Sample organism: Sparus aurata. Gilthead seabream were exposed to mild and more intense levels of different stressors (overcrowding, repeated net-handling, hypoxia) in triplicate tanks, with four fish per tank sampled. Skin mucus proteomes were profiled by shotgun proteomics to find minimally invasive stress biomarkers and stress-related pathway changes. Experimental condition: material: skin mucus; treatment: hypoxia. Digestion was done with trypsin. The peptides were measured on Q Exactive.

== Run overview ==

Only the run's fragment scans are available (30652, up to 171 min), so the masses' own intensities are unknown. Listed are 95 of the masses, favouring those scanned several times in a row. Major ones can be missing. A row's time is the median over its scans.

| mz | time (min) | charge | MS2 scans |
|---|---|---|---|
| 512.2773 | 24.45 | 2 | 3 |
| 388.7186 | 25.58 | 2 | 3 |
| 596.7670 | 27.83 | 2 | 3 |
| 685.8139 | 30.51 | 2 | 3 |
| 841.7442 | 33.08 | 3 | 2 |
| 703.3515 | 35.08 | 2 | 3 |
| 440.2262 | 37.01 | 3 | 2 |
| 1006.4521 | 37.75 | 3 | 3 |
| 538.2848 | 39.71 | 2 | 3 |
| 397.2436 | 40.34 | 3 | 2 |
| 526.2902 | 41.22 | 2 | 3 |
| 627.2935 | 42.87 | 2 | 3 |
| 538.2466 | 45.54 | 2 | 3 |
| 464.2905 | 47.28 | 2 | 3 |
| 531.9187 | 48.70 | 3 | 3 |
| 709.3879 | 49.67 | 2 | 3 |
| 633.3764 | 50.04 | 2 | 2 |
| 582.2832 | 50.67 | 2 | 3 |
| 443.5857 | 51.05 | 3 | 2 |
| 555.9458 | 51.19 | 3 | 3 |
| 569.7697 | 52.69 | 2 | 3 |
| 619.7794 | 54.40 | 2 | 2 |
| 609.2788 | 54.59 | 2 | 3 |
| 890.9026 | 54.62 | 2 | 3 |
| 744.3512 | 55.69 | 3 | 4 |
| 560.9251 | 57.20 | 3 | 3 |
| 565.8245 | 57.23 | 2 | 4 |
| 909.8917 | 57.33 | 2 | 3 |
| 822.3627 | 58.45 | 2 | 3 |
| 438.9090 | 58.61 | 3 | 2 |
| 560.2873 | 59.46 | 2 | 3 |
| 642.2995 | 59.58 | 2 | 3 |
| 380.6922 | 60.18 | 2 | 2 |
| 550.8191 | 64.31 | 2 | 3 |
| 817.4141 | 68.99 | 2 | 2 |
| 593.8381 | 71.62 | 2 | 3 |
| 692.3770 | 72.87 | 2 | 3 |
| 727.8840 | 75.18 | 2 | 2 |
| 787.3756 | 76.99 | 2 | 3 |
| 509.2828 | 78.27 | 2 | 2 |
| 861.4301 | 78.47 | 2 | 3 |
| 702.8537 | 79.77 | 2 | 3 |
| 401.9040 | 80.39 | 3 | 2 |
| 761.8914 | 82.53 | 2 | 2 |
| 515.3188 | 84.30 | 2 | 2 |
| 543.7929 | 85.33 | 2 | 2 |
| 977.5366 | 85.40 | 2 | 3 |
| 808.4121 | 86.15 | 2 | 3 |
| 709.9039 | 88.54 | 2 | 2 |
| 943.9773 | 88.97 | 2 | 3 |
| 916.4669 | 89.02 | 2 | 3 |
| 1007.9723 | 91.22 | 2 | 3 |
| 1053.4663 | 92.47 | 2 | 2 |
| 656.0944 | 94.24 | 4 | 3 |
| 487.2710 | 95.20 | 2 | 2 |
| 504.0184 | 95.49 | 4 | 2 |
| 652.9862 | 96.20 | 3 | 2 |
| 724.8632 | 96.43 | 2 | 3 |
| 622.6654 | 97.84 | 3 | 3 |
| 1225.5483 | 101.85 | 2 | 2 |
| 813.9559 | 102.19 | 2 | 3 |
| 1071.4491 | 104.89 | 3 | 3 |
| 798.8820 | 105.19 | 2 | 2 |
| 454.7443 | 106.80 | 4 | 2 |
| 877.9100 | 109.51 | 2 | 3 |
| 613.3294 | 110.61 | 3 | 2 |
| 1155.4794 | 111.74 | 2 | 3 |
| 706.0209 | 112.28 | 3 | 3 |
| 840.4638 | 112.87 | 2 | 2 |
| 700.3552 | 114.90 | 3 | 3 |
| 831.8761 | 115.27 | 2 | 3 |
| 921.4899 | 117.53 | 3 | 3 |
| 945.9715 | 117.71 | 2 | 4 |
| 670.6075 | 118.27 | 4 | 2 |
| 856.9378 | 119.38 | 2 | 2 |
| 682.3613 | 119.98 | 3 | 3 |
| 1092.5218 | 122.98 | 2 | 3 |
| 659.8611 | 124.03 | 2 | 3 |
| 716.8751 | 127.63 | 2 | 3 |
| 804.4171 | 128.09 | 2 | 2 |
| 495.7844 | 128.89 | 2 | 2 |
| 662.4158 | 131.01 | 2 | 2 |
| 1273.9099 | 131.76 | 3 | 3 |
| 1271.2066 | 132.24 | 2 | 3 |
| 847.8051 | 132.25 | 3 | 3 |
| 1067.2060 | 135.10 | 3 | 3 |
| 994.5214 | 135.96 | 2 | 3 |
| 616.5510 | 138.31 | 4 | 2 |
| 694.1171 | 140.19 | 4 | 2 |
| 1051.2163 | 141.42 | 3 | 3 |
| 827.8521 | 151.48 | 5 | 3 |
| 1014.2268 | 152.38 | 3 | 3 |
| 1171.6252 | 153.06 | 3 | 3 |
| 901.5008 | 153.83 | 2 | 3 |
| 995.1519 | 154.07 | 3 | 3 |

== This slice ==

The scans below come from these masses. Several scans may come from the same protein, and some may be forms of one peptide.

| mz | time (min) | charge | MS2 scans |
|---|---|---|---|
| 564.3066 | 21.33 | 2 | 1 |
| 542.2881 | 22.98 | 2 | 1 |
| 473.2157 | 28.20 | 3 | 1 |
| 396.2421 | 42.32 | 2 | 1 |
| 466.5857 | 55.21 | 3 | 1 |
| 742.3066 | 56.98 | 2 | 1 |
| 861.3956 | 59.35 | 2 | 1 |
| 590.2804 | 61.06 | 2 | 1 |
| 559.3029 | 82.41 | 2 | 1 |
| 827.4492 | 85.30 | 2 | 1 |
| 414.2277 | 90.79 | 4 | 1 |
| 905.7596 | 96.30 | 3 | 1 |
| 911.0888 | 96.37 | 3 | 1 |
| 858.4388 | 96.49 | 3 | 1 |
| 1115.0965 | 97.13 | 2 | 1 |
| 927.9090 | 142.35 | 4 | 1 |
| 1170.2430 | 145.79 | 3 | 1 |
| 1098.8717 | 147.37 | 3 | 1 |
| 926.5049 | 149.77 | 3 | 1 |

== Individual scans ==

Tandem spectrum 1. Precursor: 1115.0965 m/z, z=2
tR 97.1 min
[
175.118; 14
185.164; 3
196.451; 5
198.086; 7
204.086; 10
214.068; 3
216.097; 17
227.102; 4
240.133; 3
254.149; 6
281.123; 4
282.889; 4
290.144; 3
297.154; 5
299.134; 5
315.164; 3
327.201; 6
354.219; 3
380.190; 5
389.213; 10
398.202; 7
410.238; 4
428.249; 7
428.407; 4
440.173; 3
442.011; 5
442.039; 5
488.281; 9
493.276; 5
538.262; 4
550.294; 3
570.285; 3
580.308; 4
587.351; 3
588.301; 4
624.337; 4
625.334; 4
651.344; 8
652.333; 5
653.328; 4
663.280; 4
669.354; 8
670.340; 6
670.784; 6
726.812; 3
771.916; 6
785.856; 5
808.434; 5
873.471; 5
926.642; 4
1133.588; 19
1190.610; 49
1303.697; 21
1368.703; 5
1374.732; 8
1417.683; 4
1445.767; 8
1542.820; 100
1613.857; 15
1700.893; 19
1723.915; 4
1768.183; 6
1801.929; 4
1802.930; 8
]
Peptide call: IVNTTSAPAAIGPYSQAVVVDR - 0.99
Peak annotations: {"175.118": "y1", "185.164": "a2", "198.086": "internal-NT-H2O", "216.097": "internal-NT", "240.133": "internal-APA", "290.144": "y2", "297.154": "internal-VNT-H2O", "315.164": "internal-VNT", "327.201": "b3", "389.213": "y3", "410.238": "b4-H2O", "428.249": "b4", "488.281": "y4", "587.351": "y5", "669.354": "b7-H2O", "670.340": "b7-NH3", "771.916": "y15++", "873.471": "y8", "1133.588": "y10", "1190.610": "y11", "1303.697": "y12", "1374.732": "y13", "1445.767": "y14", "1542.820": "y15", "1613.857": "y16", "1700.893": "y17", "1801.929": "y18", "1802.930": "y18 isotope"}

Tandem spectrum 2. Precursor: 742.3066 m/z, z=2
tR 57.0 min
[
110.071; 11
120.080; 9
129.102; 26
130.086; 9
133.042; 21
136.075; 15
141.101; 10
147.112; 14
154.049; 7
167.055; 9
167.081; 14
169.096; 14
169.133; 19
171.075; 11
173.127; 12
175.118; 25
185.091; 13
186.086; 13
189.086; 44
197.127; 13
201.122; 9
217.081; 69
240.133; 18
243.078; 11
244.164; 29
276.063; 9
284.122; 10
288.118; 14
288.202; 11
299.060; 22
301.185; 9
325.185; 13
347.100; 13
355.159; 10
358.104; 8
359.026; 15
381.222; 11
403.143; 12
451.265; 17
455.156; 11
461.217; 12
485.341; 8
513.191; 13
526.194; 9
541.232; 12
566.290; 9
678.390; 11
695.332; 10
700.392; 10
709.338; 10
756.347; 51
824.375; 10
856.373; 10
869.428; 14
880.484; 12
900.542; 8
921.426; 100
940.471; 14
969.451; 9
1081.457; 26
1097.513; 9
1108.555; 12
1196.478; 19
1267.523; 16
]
Peptide call: SEADC[Carbamidomethyl]PEEDYLR - 0.99
Peak annotations: {"133.042": "imm C(cam)", "136.075": "imm Y", "175.118": "y1", "189.086": "a2", "217.081": "b2", "276.063": "internal-DC[Carbamidomethyl]", "288.118": "b3", "288.202": "y2", "347.100": "internal-ADC[Carbamidomethyl]", "403.143": "b4", "451.265": "y3", "461.217": "y7++", "541.232": "y8++", "566.290": "y4", "695.332": "y5", "824.375": "y6", "921.426": "y7", "1081.457": "y8", "1196.478": "y9", "1267.523": "y10"}

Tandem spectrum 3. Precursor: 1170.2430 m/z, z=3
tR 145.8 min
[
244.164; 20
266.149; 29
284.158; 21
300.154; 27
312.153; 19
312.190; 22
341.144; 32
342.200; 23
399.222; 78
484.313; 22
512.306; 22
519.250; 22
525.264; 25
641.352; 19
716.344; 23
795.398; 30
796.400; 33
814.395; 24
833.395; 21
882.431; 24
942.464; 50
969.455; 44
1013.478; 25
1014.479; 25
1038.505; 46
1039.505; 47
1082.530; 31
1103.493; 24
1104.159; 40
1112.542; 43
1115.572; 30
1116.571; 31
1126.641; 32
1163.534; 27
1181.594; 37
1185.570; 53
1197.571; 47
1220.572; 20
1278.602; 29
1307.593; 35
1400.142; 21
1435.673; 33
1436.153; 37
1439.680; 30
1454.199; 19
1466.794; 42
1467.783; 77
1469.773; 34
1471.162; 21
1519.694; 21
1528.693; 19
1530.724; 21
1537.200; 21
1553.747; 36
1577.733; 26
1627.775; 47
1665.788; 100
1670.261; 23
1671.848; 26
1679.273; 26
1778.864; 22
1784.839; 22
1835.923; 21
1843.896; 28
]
Peptide call: TLNDVQDRFEVNVAELPEEIDISSYIEQSR - 0.90
Peak annotations: {"300.154": "internal-VAE", "312.153": "b3-NH3", "342.200": "internal-IDI", "519.250": "y4", "525.264": "b5-H2O", "716.344": "b12++", "795.398": "y6", "833.395": "y14++", "882.431": "y7", "942.464": "b8", "969.455": "y8", "1039.505": "y18++", "1082.530": "y9", "1197.571": "y10", "1439.680": "y12", "1530.724": "b13", "1665.788": "y14", "1778.864": "y15", "1843.896": "b16"}

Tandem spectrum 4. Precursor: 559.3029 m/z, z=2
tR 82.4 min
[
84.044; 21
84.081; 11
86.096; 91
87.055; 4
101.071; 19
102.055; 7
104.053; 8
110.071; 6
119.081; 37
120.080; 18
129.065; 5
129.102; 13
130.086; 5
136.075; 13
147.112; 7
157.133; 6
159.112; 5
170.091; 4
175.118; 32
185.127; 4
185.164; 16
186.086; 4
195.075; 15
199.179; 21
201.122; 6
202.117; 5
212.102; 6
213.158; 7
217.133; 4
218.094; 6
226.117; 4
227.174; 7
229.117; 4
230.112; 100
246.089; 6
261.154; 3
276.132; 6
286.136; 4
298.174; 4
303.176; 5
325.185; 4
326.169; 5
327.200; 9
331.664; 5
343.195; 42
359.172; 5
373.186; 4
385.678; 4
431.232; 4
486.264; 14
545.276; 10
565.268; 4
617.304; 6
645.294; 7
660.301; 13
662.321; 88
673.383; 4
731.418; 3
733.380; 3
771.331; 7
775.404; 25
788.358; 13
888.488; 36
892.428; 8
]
Peptide call: TQLLPFQDR - 0.99
Peak annotations: {"84.044": "imm Q-NH3", "86.096": "imm L/I", "101.071": "imm Q", "120.080": "imm F", "175.118": "y1", "199.179": "internal-LL-CO", "202.117": "a2", "212.102": "b2-H2O", "227.174": "internal-LL", "230.112": "b2", "276.132": "internal-FQ", "325.185": "b3-H2O", "326.169": "b3-NH3", "331.664": "y5++", "343.195": "b3", "373.186": "internal-PFQ", "486.264": "internal-LPFQ", "565.268": "y4", "645.294": "y5-NH3", "662.321": "y5", "775.404": "y6", "888.488": "y7"}
Probable co-eluting peptide: LVNMLESVQDNQQR (3+, m/z 558.61): b2 213.158, y2 303.176, b3 327.200, y3 431.232, y4 545.276, y5 660.301, y6 788.358

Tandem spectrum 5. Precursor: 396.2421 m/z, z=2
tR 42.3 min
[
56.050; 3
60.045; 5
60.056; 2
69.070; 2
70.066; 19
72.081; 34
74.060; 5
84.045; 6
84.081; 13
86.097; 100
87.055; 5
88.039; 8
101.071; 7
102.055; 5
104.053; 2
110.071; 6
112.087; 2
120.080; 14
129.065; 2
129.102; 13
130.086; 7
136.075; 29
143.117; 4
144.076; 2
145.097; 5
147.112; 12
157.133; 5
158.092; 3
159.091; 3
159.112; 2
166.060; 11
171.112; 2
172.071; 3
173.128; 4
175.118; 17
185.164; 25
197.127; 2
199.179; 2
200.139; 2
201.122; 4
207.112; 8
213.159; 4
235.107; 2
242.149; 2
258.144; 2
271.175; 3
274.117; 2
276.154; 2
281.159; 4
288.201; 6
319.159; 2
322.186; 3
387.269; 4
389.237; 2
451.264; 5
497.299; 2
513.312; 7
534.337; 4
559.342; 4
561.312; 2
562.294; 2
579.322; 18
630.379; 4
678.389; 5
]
Peptide call: SLGFLVR - 0.75 / SLGFVLR - 0.05 / anything else - 0.20
Peak annotations for the first candidate: {"60.045": "a1", "72.081": "imm V", "86.097": "imm L/I", "112.087": "imm R-NH3", "120.080": "imm F", "158.092": "y1-NH3", "173.128": "a2", "175.118": "y1", "201.122": "b2", "258.144": "b3", "387.269": "y3", "534.337": "y4"}

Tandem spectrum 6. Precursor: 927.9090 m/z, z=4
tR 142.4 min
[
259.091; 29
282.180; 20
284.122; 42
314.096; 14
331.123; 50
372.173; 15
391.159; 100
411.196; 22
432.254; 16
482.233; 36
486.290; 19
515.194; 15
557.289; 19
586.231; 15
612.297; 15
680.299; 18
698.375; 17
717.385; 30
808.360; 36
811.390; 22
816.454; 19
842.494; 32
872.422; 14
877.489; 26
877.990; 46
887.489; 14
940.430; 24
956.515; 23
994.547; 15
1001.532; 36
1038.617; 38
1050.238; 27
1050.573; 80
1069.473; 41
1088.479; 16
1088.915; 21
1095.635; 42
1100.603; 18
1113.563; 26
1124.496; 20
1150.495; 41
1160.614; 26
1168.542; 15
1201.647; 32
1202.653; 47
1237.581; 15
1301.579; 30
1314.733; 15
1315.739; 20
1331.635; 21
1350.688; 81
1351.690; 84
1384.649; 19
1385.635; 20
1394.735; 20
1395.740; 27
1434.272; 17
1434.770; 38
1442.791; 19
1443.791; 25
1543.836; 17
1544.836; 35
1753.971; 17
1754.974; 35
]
Peptide call: no confident match
Several fragments fit a peptide of similar m/z: ILSQDPALPNDRLFEIQPITGAITVNAVGLDREK (4+, m/z 926.75): y3 432.254, b5 557.289, y6 717.385, y7 816.454, y8 887.489, y9 1001.532, y10 1100.603, y11 1201.647, y12 1314.733, y14 1442.791, y15 1543.836, y17 1753.971

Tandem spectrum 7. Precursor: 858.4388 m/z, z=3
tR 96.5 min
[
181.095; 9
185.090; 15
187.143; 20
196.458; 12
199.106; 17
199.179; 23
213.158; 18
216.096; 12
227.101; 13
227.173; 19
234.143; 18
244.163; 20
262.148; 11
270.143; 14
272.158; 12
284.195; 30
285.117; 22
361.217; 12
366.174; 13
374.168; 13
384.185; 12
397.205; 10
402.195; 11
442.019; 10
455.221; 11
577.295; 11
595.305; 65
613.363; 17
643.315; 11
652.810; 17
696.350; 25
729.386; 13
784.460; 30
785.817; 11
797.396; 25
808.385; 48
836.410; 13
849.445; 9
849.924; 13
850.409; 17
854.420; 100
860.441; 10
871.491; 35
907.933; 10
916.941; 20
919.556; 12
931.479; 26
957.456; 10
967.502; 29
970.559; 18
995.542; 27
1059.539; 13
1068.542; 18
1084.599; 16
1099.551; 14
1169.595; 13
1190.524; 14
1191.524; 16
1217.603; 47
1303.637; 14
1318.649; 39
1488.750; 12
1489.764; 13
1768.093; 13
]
Peptide call: GGTSVASQSSLLGASTTTLGTTPTYSK - 0.90
Peak annotations: {"199.106": "y3++", "216.096": "b3", "234.143": "y2", "272.158": "internal-TLG", "285.117": "b4-H2O", "384.185": "b5-H2O", "397.205": "y3", "402.195": "b5", "455.221": "b6-H2O", "577.295": "y5-H2O", "595.305": "y5", "696.350": "y6", "797.396": "y7", "836.410": "y8-H2O", "854.420": "y8", "957.456": "b11-H2O", "967.502": "y9", "1068.542": "y10", "1169.595": "y11", "1303.637": "b15"}
Probable co-eluting peptide: LIGLTGTQAQIEEVSR (2+, m/z 857.97): b2 227.173, y2 262.148, b3 284.195, y3 361.217, y7 860.441, y8 931.479, y9 1059.539, y11 1217.603, y12 1318.649, y14 1488.750

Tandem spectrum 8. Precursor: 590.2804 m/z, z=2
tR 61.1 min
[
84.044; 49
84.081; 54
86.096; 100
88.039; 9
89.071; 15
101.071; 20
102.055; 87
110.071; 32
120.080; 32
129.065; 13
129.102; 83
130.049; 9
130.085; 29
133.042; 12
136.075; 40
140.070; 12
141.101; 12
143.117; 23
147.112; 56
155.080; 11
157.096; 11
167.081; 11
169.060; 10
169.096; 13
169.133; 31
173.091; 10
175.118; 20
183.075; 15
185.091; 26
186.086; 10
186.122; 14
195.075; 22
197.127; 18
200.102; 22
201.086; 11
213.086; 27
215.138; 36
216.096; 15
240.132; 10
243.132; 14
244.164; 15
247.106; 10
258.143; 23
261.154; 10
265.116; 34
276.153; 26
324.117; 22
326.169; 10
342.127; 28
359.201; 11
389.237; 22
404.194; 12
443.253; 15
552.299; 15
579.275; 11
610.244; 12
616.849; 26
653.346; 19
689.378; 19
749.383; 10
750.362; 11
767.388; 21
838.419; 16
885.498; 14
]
Peptide call: [Gln->pyro-Glu]-QTEANTYLEK - 0.99
Peak annotations: {"84.044": "a1", "84.081": "imm K-NH3", "86.096": "imm L/I", "101.071": "imm Q", "102.055": "imm E", "129.102": "y1-H2O", "130.085": "y1-NH3", "136.075": "imm Y", "147.112": "y1", "185.091": "a2", "195.075": "b2-H2O", "213.086": "b2", "258.143": "y2-H2O", "276.153": "y2", "324.117": "b3-H2O", "342.127": "b3", "389.237": "y3", "552.299": "y4", "610.244": "b6-H2O", "653.346": "y5", "749.383": "y6-H2O", "750.362": "y6-NH3", "767.388": "y6", "838.419": "y7"}

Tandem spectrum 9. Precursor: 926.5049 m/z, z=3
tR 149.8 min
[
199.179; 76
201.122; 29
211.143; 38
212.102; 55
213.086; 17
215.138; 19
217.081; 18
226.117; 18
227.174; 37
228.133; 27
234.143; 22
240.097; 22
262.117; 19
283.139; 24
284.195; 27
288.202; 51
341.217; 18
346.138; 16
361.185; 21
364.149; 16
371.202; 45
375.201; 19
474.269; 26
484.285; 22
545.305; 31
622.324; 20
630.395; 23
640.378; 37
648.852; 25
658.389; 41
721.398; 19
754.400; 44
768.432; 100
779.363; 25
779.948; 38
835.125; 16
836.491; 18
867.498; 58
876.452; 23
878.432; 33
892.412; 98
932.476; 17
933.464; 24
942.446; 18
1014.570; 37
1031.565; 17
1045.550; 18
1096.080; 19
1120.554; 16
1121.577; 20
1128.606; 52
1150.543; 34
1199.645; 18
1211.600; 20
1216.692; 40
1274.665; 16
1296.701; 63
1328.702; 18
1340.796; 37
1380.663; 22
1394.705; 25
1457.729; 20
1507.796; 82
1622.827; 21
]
Peptide call: ILGFGVALLDGVDPNPANFVGAGVIHSK - 0.99
Peak annotations: {"199.179": "a2", "212.102": "internal-PN", "213.086": "internal-DP", "227.174": "b2", "228.133": "internal-GVA", "234.143": "y2", "262.117": "internal-NF", "283.139": "internal-NPA", "284.195": "b3", "341.217": "internal-GVAL", "361.185": "internal-NFV", "371.202": "y3", "375.201": "internal-LGFG", "484.285": "y4", "630.395": "a7", "640.378": "y6", "648.852": "y13++", "658.389": "b7", "754.400": "y15++", "768.432": "y8", "867.498": "y9", "1014.570": "y10", "1096.080": "y22++", "1128.606": "y11", "1199.645": "y12", "1296.701": "y13", "1507.796": "y15", "1622.827": "y16"}

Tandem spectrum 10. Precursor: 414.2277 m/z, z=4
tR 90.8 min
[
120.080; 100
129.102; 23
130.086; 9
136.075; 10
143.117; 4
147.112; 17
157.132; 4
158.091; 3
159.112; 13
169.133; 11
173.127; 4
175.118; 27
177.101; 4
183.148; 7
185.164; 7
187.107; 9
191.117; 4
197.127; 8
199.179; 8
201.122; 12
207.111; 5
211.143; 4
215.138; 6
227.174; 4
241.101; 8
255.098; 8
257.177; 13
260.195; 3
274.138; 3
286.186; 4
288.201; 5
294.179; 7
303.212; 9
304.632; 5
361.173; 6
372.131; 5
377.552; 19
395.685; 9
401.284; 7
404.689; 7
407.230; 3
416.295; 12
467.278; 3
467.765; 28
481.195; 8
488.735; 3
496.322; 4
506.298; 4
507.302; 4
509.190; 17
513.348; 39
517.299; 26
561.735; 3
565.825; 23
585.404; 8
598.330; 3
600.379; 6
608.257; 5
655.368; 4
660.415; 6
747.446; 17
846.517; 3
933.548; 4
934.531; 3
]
Peptide call: PC[Carbamidomethyl]NHVLSVSFPIKR - 0.99
Peak annotations: {"120.080": "imm F", "158.091": "y1-NH3", "159.112": "internal-SV-CO", "173.127": "internal-LS-CO", "175.118": "y1", "183.148": "internal-PI-CO", "187.107": "internal-SV", "201.122": "internal-LS", "211.143": "internal-PI", "255.098": "b4++", "257.177": "y4++", "274.138": "internal-SVS", "286.186": "y2-NH3", "303.212": "y2", "304.632": "b5++", "361.173": "b6++", "372.131": "b3", "395.685": "b7-H2O++", "404.689": "b7++", "416.295": "y3", "467.278": "y8++", "481.195": "a4", "488.735": "b9-H2O++", "496.322": "y4-NH3", "509.190": "b4", "513.348": "y4", "608.257": "b5", "660.415": "y5", "747.446": "y6", "846.517": "y7", "933.548": "y8"}

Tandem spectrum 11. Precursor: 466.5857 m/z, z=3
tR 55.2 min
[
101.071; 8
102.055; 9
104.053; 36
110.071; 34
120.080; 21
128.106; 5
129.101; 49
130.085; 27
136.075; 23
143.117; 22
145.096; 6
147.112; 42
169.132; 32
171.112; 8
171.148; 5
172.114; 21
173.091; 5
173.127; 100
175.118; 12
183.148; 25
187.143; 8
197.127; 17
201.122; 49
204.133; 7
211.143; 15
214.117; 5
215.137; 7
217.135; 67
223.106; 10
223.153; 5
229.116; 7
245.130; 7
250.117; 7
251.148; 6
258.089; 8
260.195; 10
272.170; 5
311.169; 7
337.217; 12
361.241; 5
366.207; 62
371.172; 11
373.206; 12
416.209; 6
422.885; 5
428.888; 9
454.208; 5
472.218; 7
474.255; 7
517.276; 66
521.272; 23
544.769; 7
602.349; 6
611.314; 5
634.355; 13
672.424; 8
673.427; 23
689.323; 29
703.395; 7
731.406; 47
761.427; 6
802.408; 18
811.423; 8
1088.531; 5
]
Peptide call: LPVNYSLHTPEK - 0.99
Peak annotations: {"102.055": "imm E", "110.071": "imm H", "129.101": "y1-H2O", "130.085": "y1-NH3", "136.075": "imm Y", "147.112": "y1", "183.148": "a2", "211.143": "b2", "229.116": "y4-NH3++", "373.206": "y3", "428.888": "y11+++", "474.255": "y4", "544.769": "y9++", "611.314": "y5", "811.423": "y7", "1088.531": "y9"}

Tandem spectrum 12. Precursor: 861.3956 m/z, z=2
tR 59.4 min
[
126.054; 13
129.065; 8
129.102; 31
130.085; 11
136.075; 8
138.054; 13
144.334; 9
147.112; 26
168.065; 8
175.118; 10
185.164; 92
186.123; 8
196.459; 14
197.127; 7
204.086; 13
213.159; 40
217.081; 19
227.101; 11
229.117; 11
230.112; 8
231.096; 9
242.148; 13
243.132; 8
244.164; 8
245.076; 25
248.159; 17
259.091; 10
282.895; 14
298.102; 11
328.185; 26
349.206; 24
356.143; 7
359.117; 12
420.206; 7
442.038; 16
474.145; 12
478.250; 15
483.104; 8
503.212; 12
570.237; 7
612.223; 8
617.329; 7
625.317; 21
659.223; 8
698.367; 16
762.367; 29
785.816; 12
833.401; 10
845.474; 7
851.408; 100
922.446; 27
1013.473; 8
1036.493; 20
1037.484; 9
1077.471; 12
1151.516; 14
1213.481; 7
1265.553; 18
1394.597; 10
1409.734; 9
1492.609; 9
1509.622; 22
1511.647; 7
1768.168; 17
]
Peptide call: VLDENDNAPEFETTK - 0.99
Peak annotations: {"129.102": "y1-H2O", "130.085": "y1-NH3", "147.112": "y1", "185.164": "a2", "213.159": "b2", "217.081": "internal-DE-CO", "227.101": "internal-PE", "229.117": "internal-LD", "231.096": "internal-ET", "245.076": "internal-DE", "248.159": "y2", "328.185": "b3", "349.206": "y3", "359.117": "internal-DEN", "474.145": "internal-DEND", "478.250": "y4", "503.212": "internal-PEFE", "625.317": "y5", "833.401": "y7-H2O", "851.408": "y7", "922.446": "y8", "1036.493": "y9", "1151.516": "y10", "1265.553": "y11", "1394.597": "y12", "1492.609": "y13-NH3", "1509.622": "y13"}

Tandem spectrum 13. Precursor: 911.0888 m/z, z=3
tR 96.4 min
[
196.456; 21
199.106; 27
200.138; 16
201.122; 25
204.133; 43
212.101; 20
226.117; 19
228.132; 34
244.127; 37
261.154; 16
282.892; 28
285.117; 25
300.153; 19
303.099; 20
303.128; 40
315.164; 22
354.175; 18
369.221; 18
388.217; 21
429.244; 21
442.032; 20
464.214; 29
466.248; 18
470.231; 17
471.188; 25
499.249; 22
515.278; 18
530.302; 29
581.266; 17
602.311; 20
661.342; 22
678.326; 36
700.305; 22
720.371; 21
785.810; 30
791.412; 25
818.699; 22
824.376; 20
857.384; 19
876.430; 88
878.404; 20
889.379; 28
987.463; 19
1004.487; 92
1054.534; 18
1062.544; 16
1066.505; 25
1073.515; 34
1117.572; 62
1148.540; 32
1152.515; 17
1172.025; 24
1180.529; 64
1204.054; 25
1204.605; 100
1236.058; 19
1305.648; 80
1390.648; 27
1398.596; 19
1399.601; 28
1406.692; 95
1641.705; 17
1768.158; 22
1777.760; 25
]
Peptide call: SGVQGGGANLIHAGNPSGSQTM[Oxidation]MVMEGK - 0.35 / SGVQGGGANLIHAGNPSGSQTMM[Oxidation]VMEGK - 0.25 / anything else - 0.40
Peak annotations for the first candidate: {"204.133": "y2", "226.117": "b3-H2O", "244.127": "b3", "315.164": "y3-H2O", "354.175": "b4-H2O", "464.214": "y4", "824.376": "b10-NH3", "857.384": "y17-CH4SO++", "878.404": "y8-CH4SO", "889.379": "y17++", "1148.540": "y24-CH4SO++", "1172.025": "y24-NH3++", "1180.529": "y24++", "1236.058": "y25-NH3++", "1398.596": "y13", "1399.601": "y13 isotope", "1777.760": "y17"}

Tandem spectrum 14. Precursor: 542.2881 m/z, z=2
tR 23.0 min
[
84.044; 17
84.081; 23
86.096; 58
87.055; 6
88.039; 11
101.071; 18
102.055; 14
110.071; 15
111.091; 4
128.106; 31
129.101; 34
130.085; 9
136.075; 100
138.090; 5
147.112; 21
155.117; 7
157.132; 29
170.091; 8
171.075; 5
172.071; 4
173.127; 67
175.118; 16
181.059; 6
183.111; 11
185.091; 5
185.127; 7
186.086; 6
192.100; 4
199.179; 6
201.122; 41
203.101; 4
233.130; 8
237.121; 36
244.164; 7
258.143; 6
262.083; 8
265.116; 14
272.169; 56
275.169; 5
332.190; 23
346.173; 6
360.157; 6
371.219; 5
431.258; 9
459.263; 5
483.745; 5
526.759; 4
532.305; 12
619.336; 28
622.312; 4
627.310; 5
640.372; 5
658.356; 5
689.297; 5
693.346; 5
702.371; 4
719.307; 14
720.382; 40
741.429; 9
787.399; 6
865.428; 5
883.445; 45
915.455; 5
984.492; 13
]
Peptide call: VTYTSTVGQK - 0.99
Peak annotations: {"84.044": "imm Q-NH3", "84.081": "imm K-NH3", "101.071": "imm Q", "129.101": "y1-H2O", "130.085": "y1-NH3", "136.075": "imm Y", "147.112": "y1", "173.127": "a2", "183.111": "b2-H2O", "186.086": "internal-GQ", "201.122": "b2", "237.121": "internal-TY-CO", "258.143": "y2-NH3", "265.116": "internal-TY", "275.169": "y2", "332.190": "y3", "346.173": "b3-H2O", "431.258": "y4", "483.745": "y9-H2O++", "532.305": "y5", "619.336": "y6", "702.371": "y7-H2O", "720.382": "y7", "865.428": "y8-H2O", "883.445": "y8", "984.492": "y9"}

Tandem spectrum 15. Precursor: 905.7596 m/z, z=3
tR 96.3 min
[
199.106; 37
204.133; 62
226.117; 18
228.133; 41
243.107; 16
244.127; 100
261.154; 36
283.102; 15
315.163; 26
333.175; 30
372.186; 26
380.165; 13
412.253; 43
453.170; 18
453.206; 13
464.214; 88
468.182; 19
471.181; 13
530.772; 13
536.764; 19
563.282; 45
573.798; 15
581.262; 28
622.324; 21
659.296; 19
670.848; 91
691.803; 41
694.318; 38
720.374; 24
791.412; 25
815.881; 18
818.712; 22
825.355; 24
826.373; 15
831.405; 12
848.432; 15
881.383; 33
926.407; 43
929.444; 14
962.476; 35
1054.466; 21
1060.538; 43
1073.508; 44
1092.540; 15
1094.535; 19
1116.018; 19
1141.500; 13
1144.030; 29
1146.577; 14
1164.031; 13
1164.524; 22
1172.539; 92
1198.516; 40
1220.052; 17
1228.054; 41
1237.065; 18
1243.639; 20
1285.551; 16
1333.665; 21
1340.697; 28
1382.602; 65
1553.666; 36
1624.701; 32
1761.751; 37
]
Peptide call: SGVQGGGANLIHAGNPSGSQTMMVMEGK - 0.99
Peak annotations: {"204.133": "y2", "226.117": "b3-H2O", "228.133": "internal-VQ", "243.107": "internal-QGG", "244.127": "b3", "315.163": "y3-H2O", "333.175": "y3", "372.186": "b4", "380.165": "internal-HAGN", "412.253": "internal-ANLI", "464.214": "y4", "563.282": "y5", "691.803": "y13++", "694.318": "y6", "825.355": "y7", "831.405": "b19++", "881.383": "y17++", "926.407": "y8", "1054.466": "y9", "1141.500": "y10", "1144.030": "y23++", "1164.031": "y24-NH3++", "1164.524": "y24-NH3++ isotope", "1172.539": "y24++", "1198.516": "y11", "1228.054": "y25-NH3++", "1285.551": "y12", "1382.602": "y13", "1553.666": "y15", "1624.701": "y16", "1761.751": "y17"}

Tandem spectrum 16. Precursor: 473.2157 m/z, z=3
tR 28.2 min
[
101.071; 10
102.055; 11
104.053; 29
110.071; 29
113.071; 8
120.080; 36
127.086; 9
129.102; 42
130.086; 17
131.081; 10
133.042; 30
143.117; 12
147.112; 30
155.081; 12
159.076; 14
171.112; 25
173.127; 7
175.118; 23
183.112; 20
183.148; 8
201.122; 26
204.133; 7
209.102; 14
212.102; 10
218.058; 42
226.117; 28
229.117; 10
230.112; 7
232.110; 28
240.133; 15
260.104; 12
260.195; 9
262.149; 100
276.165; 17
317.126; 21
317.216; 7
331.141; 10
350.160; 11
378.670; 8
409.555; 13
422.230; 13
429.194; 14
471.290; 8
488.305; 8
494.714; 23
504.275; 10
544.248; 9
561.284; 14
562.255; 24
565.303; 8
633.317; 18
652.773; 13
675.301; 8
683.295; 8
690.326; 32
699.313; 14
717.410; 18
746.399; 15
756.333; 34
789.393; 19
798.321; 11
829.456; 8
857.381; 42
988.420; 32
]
Peptide call: IGC[Carbamidomethyl]VMTGHNADSR - 0.99
Peak annotations: {"104.053": "imm M", "110.071": "imm H", "133.042": "imm C(cam)", "143.117": "a2", "171.112": "b2", "175.118": "y1", "262.149": "y2", "317.126": "internal-GC[Carbamidomethyl]V", "331.141": "b3", "350.160": "y6++", "378.670": "y7++", "429.194": "y8++", "494.714": "y9++", "544.248": "y10++", "562.255": "y5", "652.773": "y12++", "699.313": "y6", "756.333": "y7", "857.381": "y8", "988.420": "y9"}

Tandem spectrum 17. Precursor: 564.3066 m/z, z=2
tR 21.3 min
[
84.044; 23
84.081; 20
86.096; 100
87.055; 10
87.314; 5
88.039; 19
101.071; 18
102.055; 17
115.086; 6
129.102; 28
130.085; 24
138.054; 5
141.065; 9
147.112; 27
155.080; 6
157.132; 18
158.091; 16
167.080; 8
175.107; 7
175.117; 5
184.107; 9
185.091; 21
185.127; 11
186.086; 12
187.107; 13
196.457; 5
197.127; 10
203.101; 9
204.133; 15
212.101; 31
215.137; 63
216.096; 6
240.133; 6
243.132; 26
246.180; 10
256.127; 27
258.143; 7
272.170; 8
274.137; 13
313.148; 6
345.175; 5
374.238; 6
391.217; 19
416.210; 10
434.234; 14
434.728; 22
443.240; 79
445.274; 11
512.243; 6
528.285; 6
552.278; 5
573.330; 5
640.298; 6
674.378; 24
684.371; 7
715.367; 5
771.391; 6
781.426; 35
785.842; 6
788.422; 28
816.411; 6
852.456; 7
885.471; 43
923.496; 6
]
Peptide call: LEPNTQAQVK - 0.99
Peak annotations: {"84.044": "imm E-H2O", "84.081": "imm K-NH3", "86.096": "imm L/I", "87.055": "imm N", "101.071": "imm Q", "102.055": "imm E", "129.102": "y1-H2O", "130.085": "y1-NH3", "147.112": "y1", "184.107": "internal-PN-CO", "212.101": "internal-PN", "215.137": "a2", "216.096": "internal-NT", "243.132": "b2", "246.180": "y2", "313.148": "internal-PNT", "374.238": "y3", "434.234": "y8-H2O++", "434.728": "y8-NH3++", "443.240": "y8++", "445.274": "y4", "512.243": "internal-PNTQA", "573.330": "y5", "640.298": "internal-PNTQAQ", "674.378": "y6", "771.391": "y7-NH3", "788.422": "y7", "885.471": "y8"}

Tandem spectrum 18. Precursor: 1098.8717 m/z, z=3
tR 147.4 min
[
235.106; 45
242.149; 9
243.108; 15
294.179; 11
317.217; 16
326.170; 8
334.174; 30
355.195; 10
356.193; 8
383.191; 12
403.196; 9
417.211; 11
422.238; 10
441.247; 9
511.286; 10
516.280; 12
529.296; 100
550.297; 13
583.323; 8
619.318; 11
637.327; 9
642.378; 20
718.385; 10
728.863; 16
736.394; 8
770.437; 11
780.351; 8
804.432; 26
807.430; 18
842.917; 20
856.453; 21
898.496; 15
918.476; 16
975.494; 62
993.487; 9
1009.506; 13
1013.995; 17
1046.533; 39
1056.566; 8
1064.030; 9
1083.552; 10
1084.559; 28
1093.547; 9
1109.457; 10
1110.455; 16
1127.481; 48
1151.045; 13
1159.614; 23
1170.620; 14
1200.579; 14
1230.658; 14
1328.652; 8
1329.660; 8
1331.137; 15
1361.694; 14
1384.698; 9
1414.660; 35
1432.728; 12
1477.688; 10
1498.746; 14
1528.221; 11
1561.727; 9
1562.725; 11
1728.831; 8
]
Peptide call: TGGPEDDLENVPPINQSVAMAIAGNPFNTLGR - 0.90
Peak annotations: {"242.149": "internal-IAG", "243.108": "internal-AGN", "356.193": "internal-INQ", "422.238": "internal-PPIN", "550.297": "internal-PPINQ", "637.327": "internal-PPINQS", "804.432": "y7", "918.476": "y8", "975.494": "y9", "1046.533": "y10", "1084.559": "y21++", "1110.455": "b11-NH3", "1127.481": "b11", "1159.614": "y11", "1230.658": "y12", "1361.694": "y13", "1432.728": "y14"}
Probable co-eluting peptide: SLSTEGLKPMFHQLDINDVNSITTAAAFFK (3+, m/z 1099.23): y2 294.179, y3 441.247, y5 583.323, y8 856.453, y10 1056.566, b12 1328.652, y13 1384.698, y14 1498.746

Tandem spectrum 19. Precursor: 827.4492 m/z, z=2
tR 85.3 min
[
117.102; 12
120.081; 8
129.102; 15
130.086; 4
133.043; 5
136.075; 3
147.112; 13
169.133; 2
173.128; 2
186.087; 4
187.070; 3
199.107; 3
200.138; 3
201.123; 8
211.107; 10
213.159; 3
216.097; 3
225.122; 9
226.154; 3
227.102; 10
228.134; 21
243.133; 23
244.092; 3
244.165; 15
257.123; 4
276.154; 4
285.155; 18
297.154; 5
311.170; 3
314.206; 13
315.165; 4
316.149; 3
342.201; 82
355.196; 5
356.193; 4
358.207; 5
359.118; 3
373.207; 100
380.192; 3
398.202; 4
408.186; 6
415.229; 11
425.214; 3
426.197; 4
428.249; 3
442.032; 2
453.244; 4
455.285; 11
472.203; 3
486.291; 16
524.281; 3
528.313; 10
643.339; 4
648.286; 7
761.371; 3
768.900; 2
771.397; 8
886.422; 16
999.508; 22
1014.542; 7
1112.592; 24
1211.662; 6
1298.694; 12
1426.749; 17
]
Peptide call: VQGASVLLDQDIGNPK - 0.90
Peak annotations: {"129.102": "y1-H2O", "130.086": "y1-NH3", "147.112": "y1", "200.138": "a2", "211.107": "b2-NH3", "216.097": "internal-GAS", "226.154": "y2-H2O", "228.134": "b2", "244.165": "y2", "257.123": "internal-QGA", "285.155": "b3", "315.165": "internal-GASV", "342.201": "internal-LLD", "356.193": "b4", "358.207": "y3", "359.118": "internal-DQD", "398.202": "y4-NH3", "415.229": "y4", "425.214": "b5-H2O", "426.197": "b5-NH3", "472.203": "internal-LDQD", "524.281": "b6-H2O", "528.313": "y5", "643.339": "y6", "768.900": "y15-H2O++", "771.397": "y7", "886.422": "y8", "999.508": "y9", "1112.592": "y10", "1211.662": "y11", "1298.694": "y12", "1426.749": "y14"}

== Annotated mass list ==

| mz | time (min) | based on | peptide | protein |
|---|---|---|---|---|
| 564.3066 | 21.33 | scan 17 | LEPNTQAQVK | AP2A2 |
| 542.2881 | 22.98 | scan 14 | VTYTSTVGQK | TGM2 |
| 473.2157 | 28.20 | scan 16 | IGC[Carbamidomethyl]VMTGHNADSR | Proteasome subunit alpha type (A0A671UPK0) |
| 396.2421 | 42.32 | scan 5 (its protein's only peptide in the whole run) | SLGFLVR (uncertain) | ctsa, if the peptide is right (rests on one peptide) |
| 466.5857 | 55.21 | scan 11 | LPVNYSLHTPEK | DOCK8 |
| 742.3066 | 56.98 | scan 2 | SEADC[Carbamidomethyl]PEEDYLR | RNASEH2B |
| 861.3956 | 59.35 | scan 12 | VLDENDNAPEFETTK | Desmoglein-2-like (A0A671UTI0) |
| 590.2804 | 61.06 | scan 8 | [Gln->pyro-Glu]-QTEANTYLEK | Proteasome subunit alpha type (A0A671UPK0) |
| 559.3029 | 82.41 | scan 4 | TQLLPFQDR | psmf1 |
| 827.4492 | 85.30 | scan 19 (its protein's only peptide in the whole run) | VQGASVLLDQDIGNPK | FBXO22 (rests on one peptide) |
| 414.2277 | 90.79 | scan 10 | PC[Carbamidomethyl]NHVLSVSFPIKR | GLUD2 |
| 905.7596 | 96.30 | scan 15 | SGVQGGGANLIHAGNPSGSQTMMVMEGK | Desmoglein-2-like (A0A671UTI0) |
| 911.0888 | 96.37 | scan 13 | SGVQGGGANLIHAGNPSGSQTM[Oxidation]MVMEGK (only a guess) | Desmoglein-2-like (A0A671UTI0), if the peptide is right |
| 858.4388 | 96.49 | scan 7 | GGTSVASQSSLLGASTTTLGTTPTYSK | a variant or close relative of Desmoglein-2-like (A0A671UTI0) |
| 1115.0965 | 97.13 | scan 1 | IVNTTSAPAAIGPYSQAVVVDR | RIDA |
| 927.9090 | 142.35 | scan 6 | unlabelled | - |
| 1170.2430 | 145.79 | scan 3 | TLNDVQDRFEVNVAELPEEIDISSYIEQSR | a variant or close relative of DDX39A |
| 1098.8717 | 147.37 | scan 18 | TGGPEDDLENVPPINQSVAMAIAGNPFNTLGR | DOCK8 |
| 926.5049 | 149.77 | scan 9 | ILGFGVALLDGVDPNPANFVGAGVIHSK | AP2A2 |

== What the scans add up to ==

- Scans 7, 12 and 15: 3 peptides of Desmoglein-2-like (LOC115592030, A0A671UTI0) or of its close relatives. Scan 13 may belong here too.
- Scans 8 and 16: 2 peptides of Proteasome subunit alpha type (LOC115597562, A0A671UPK0). These scans cover residues 76-88 and 172-181 of its 246 residues.
- Scans 9 and 17: 2 peptides of AP-2 complex subunit alpha (AP2A2, A0A671U2W7). These scans cover residues 887-914 and 924-933 of its 958 residues.
- Scans 11 and 18: 2 peptides of Dedicator of cytokinesis 8 (DOCK8, A0A671TUV6). These scans cover residues 655-666 and 1197-1228 of its 2040 residues.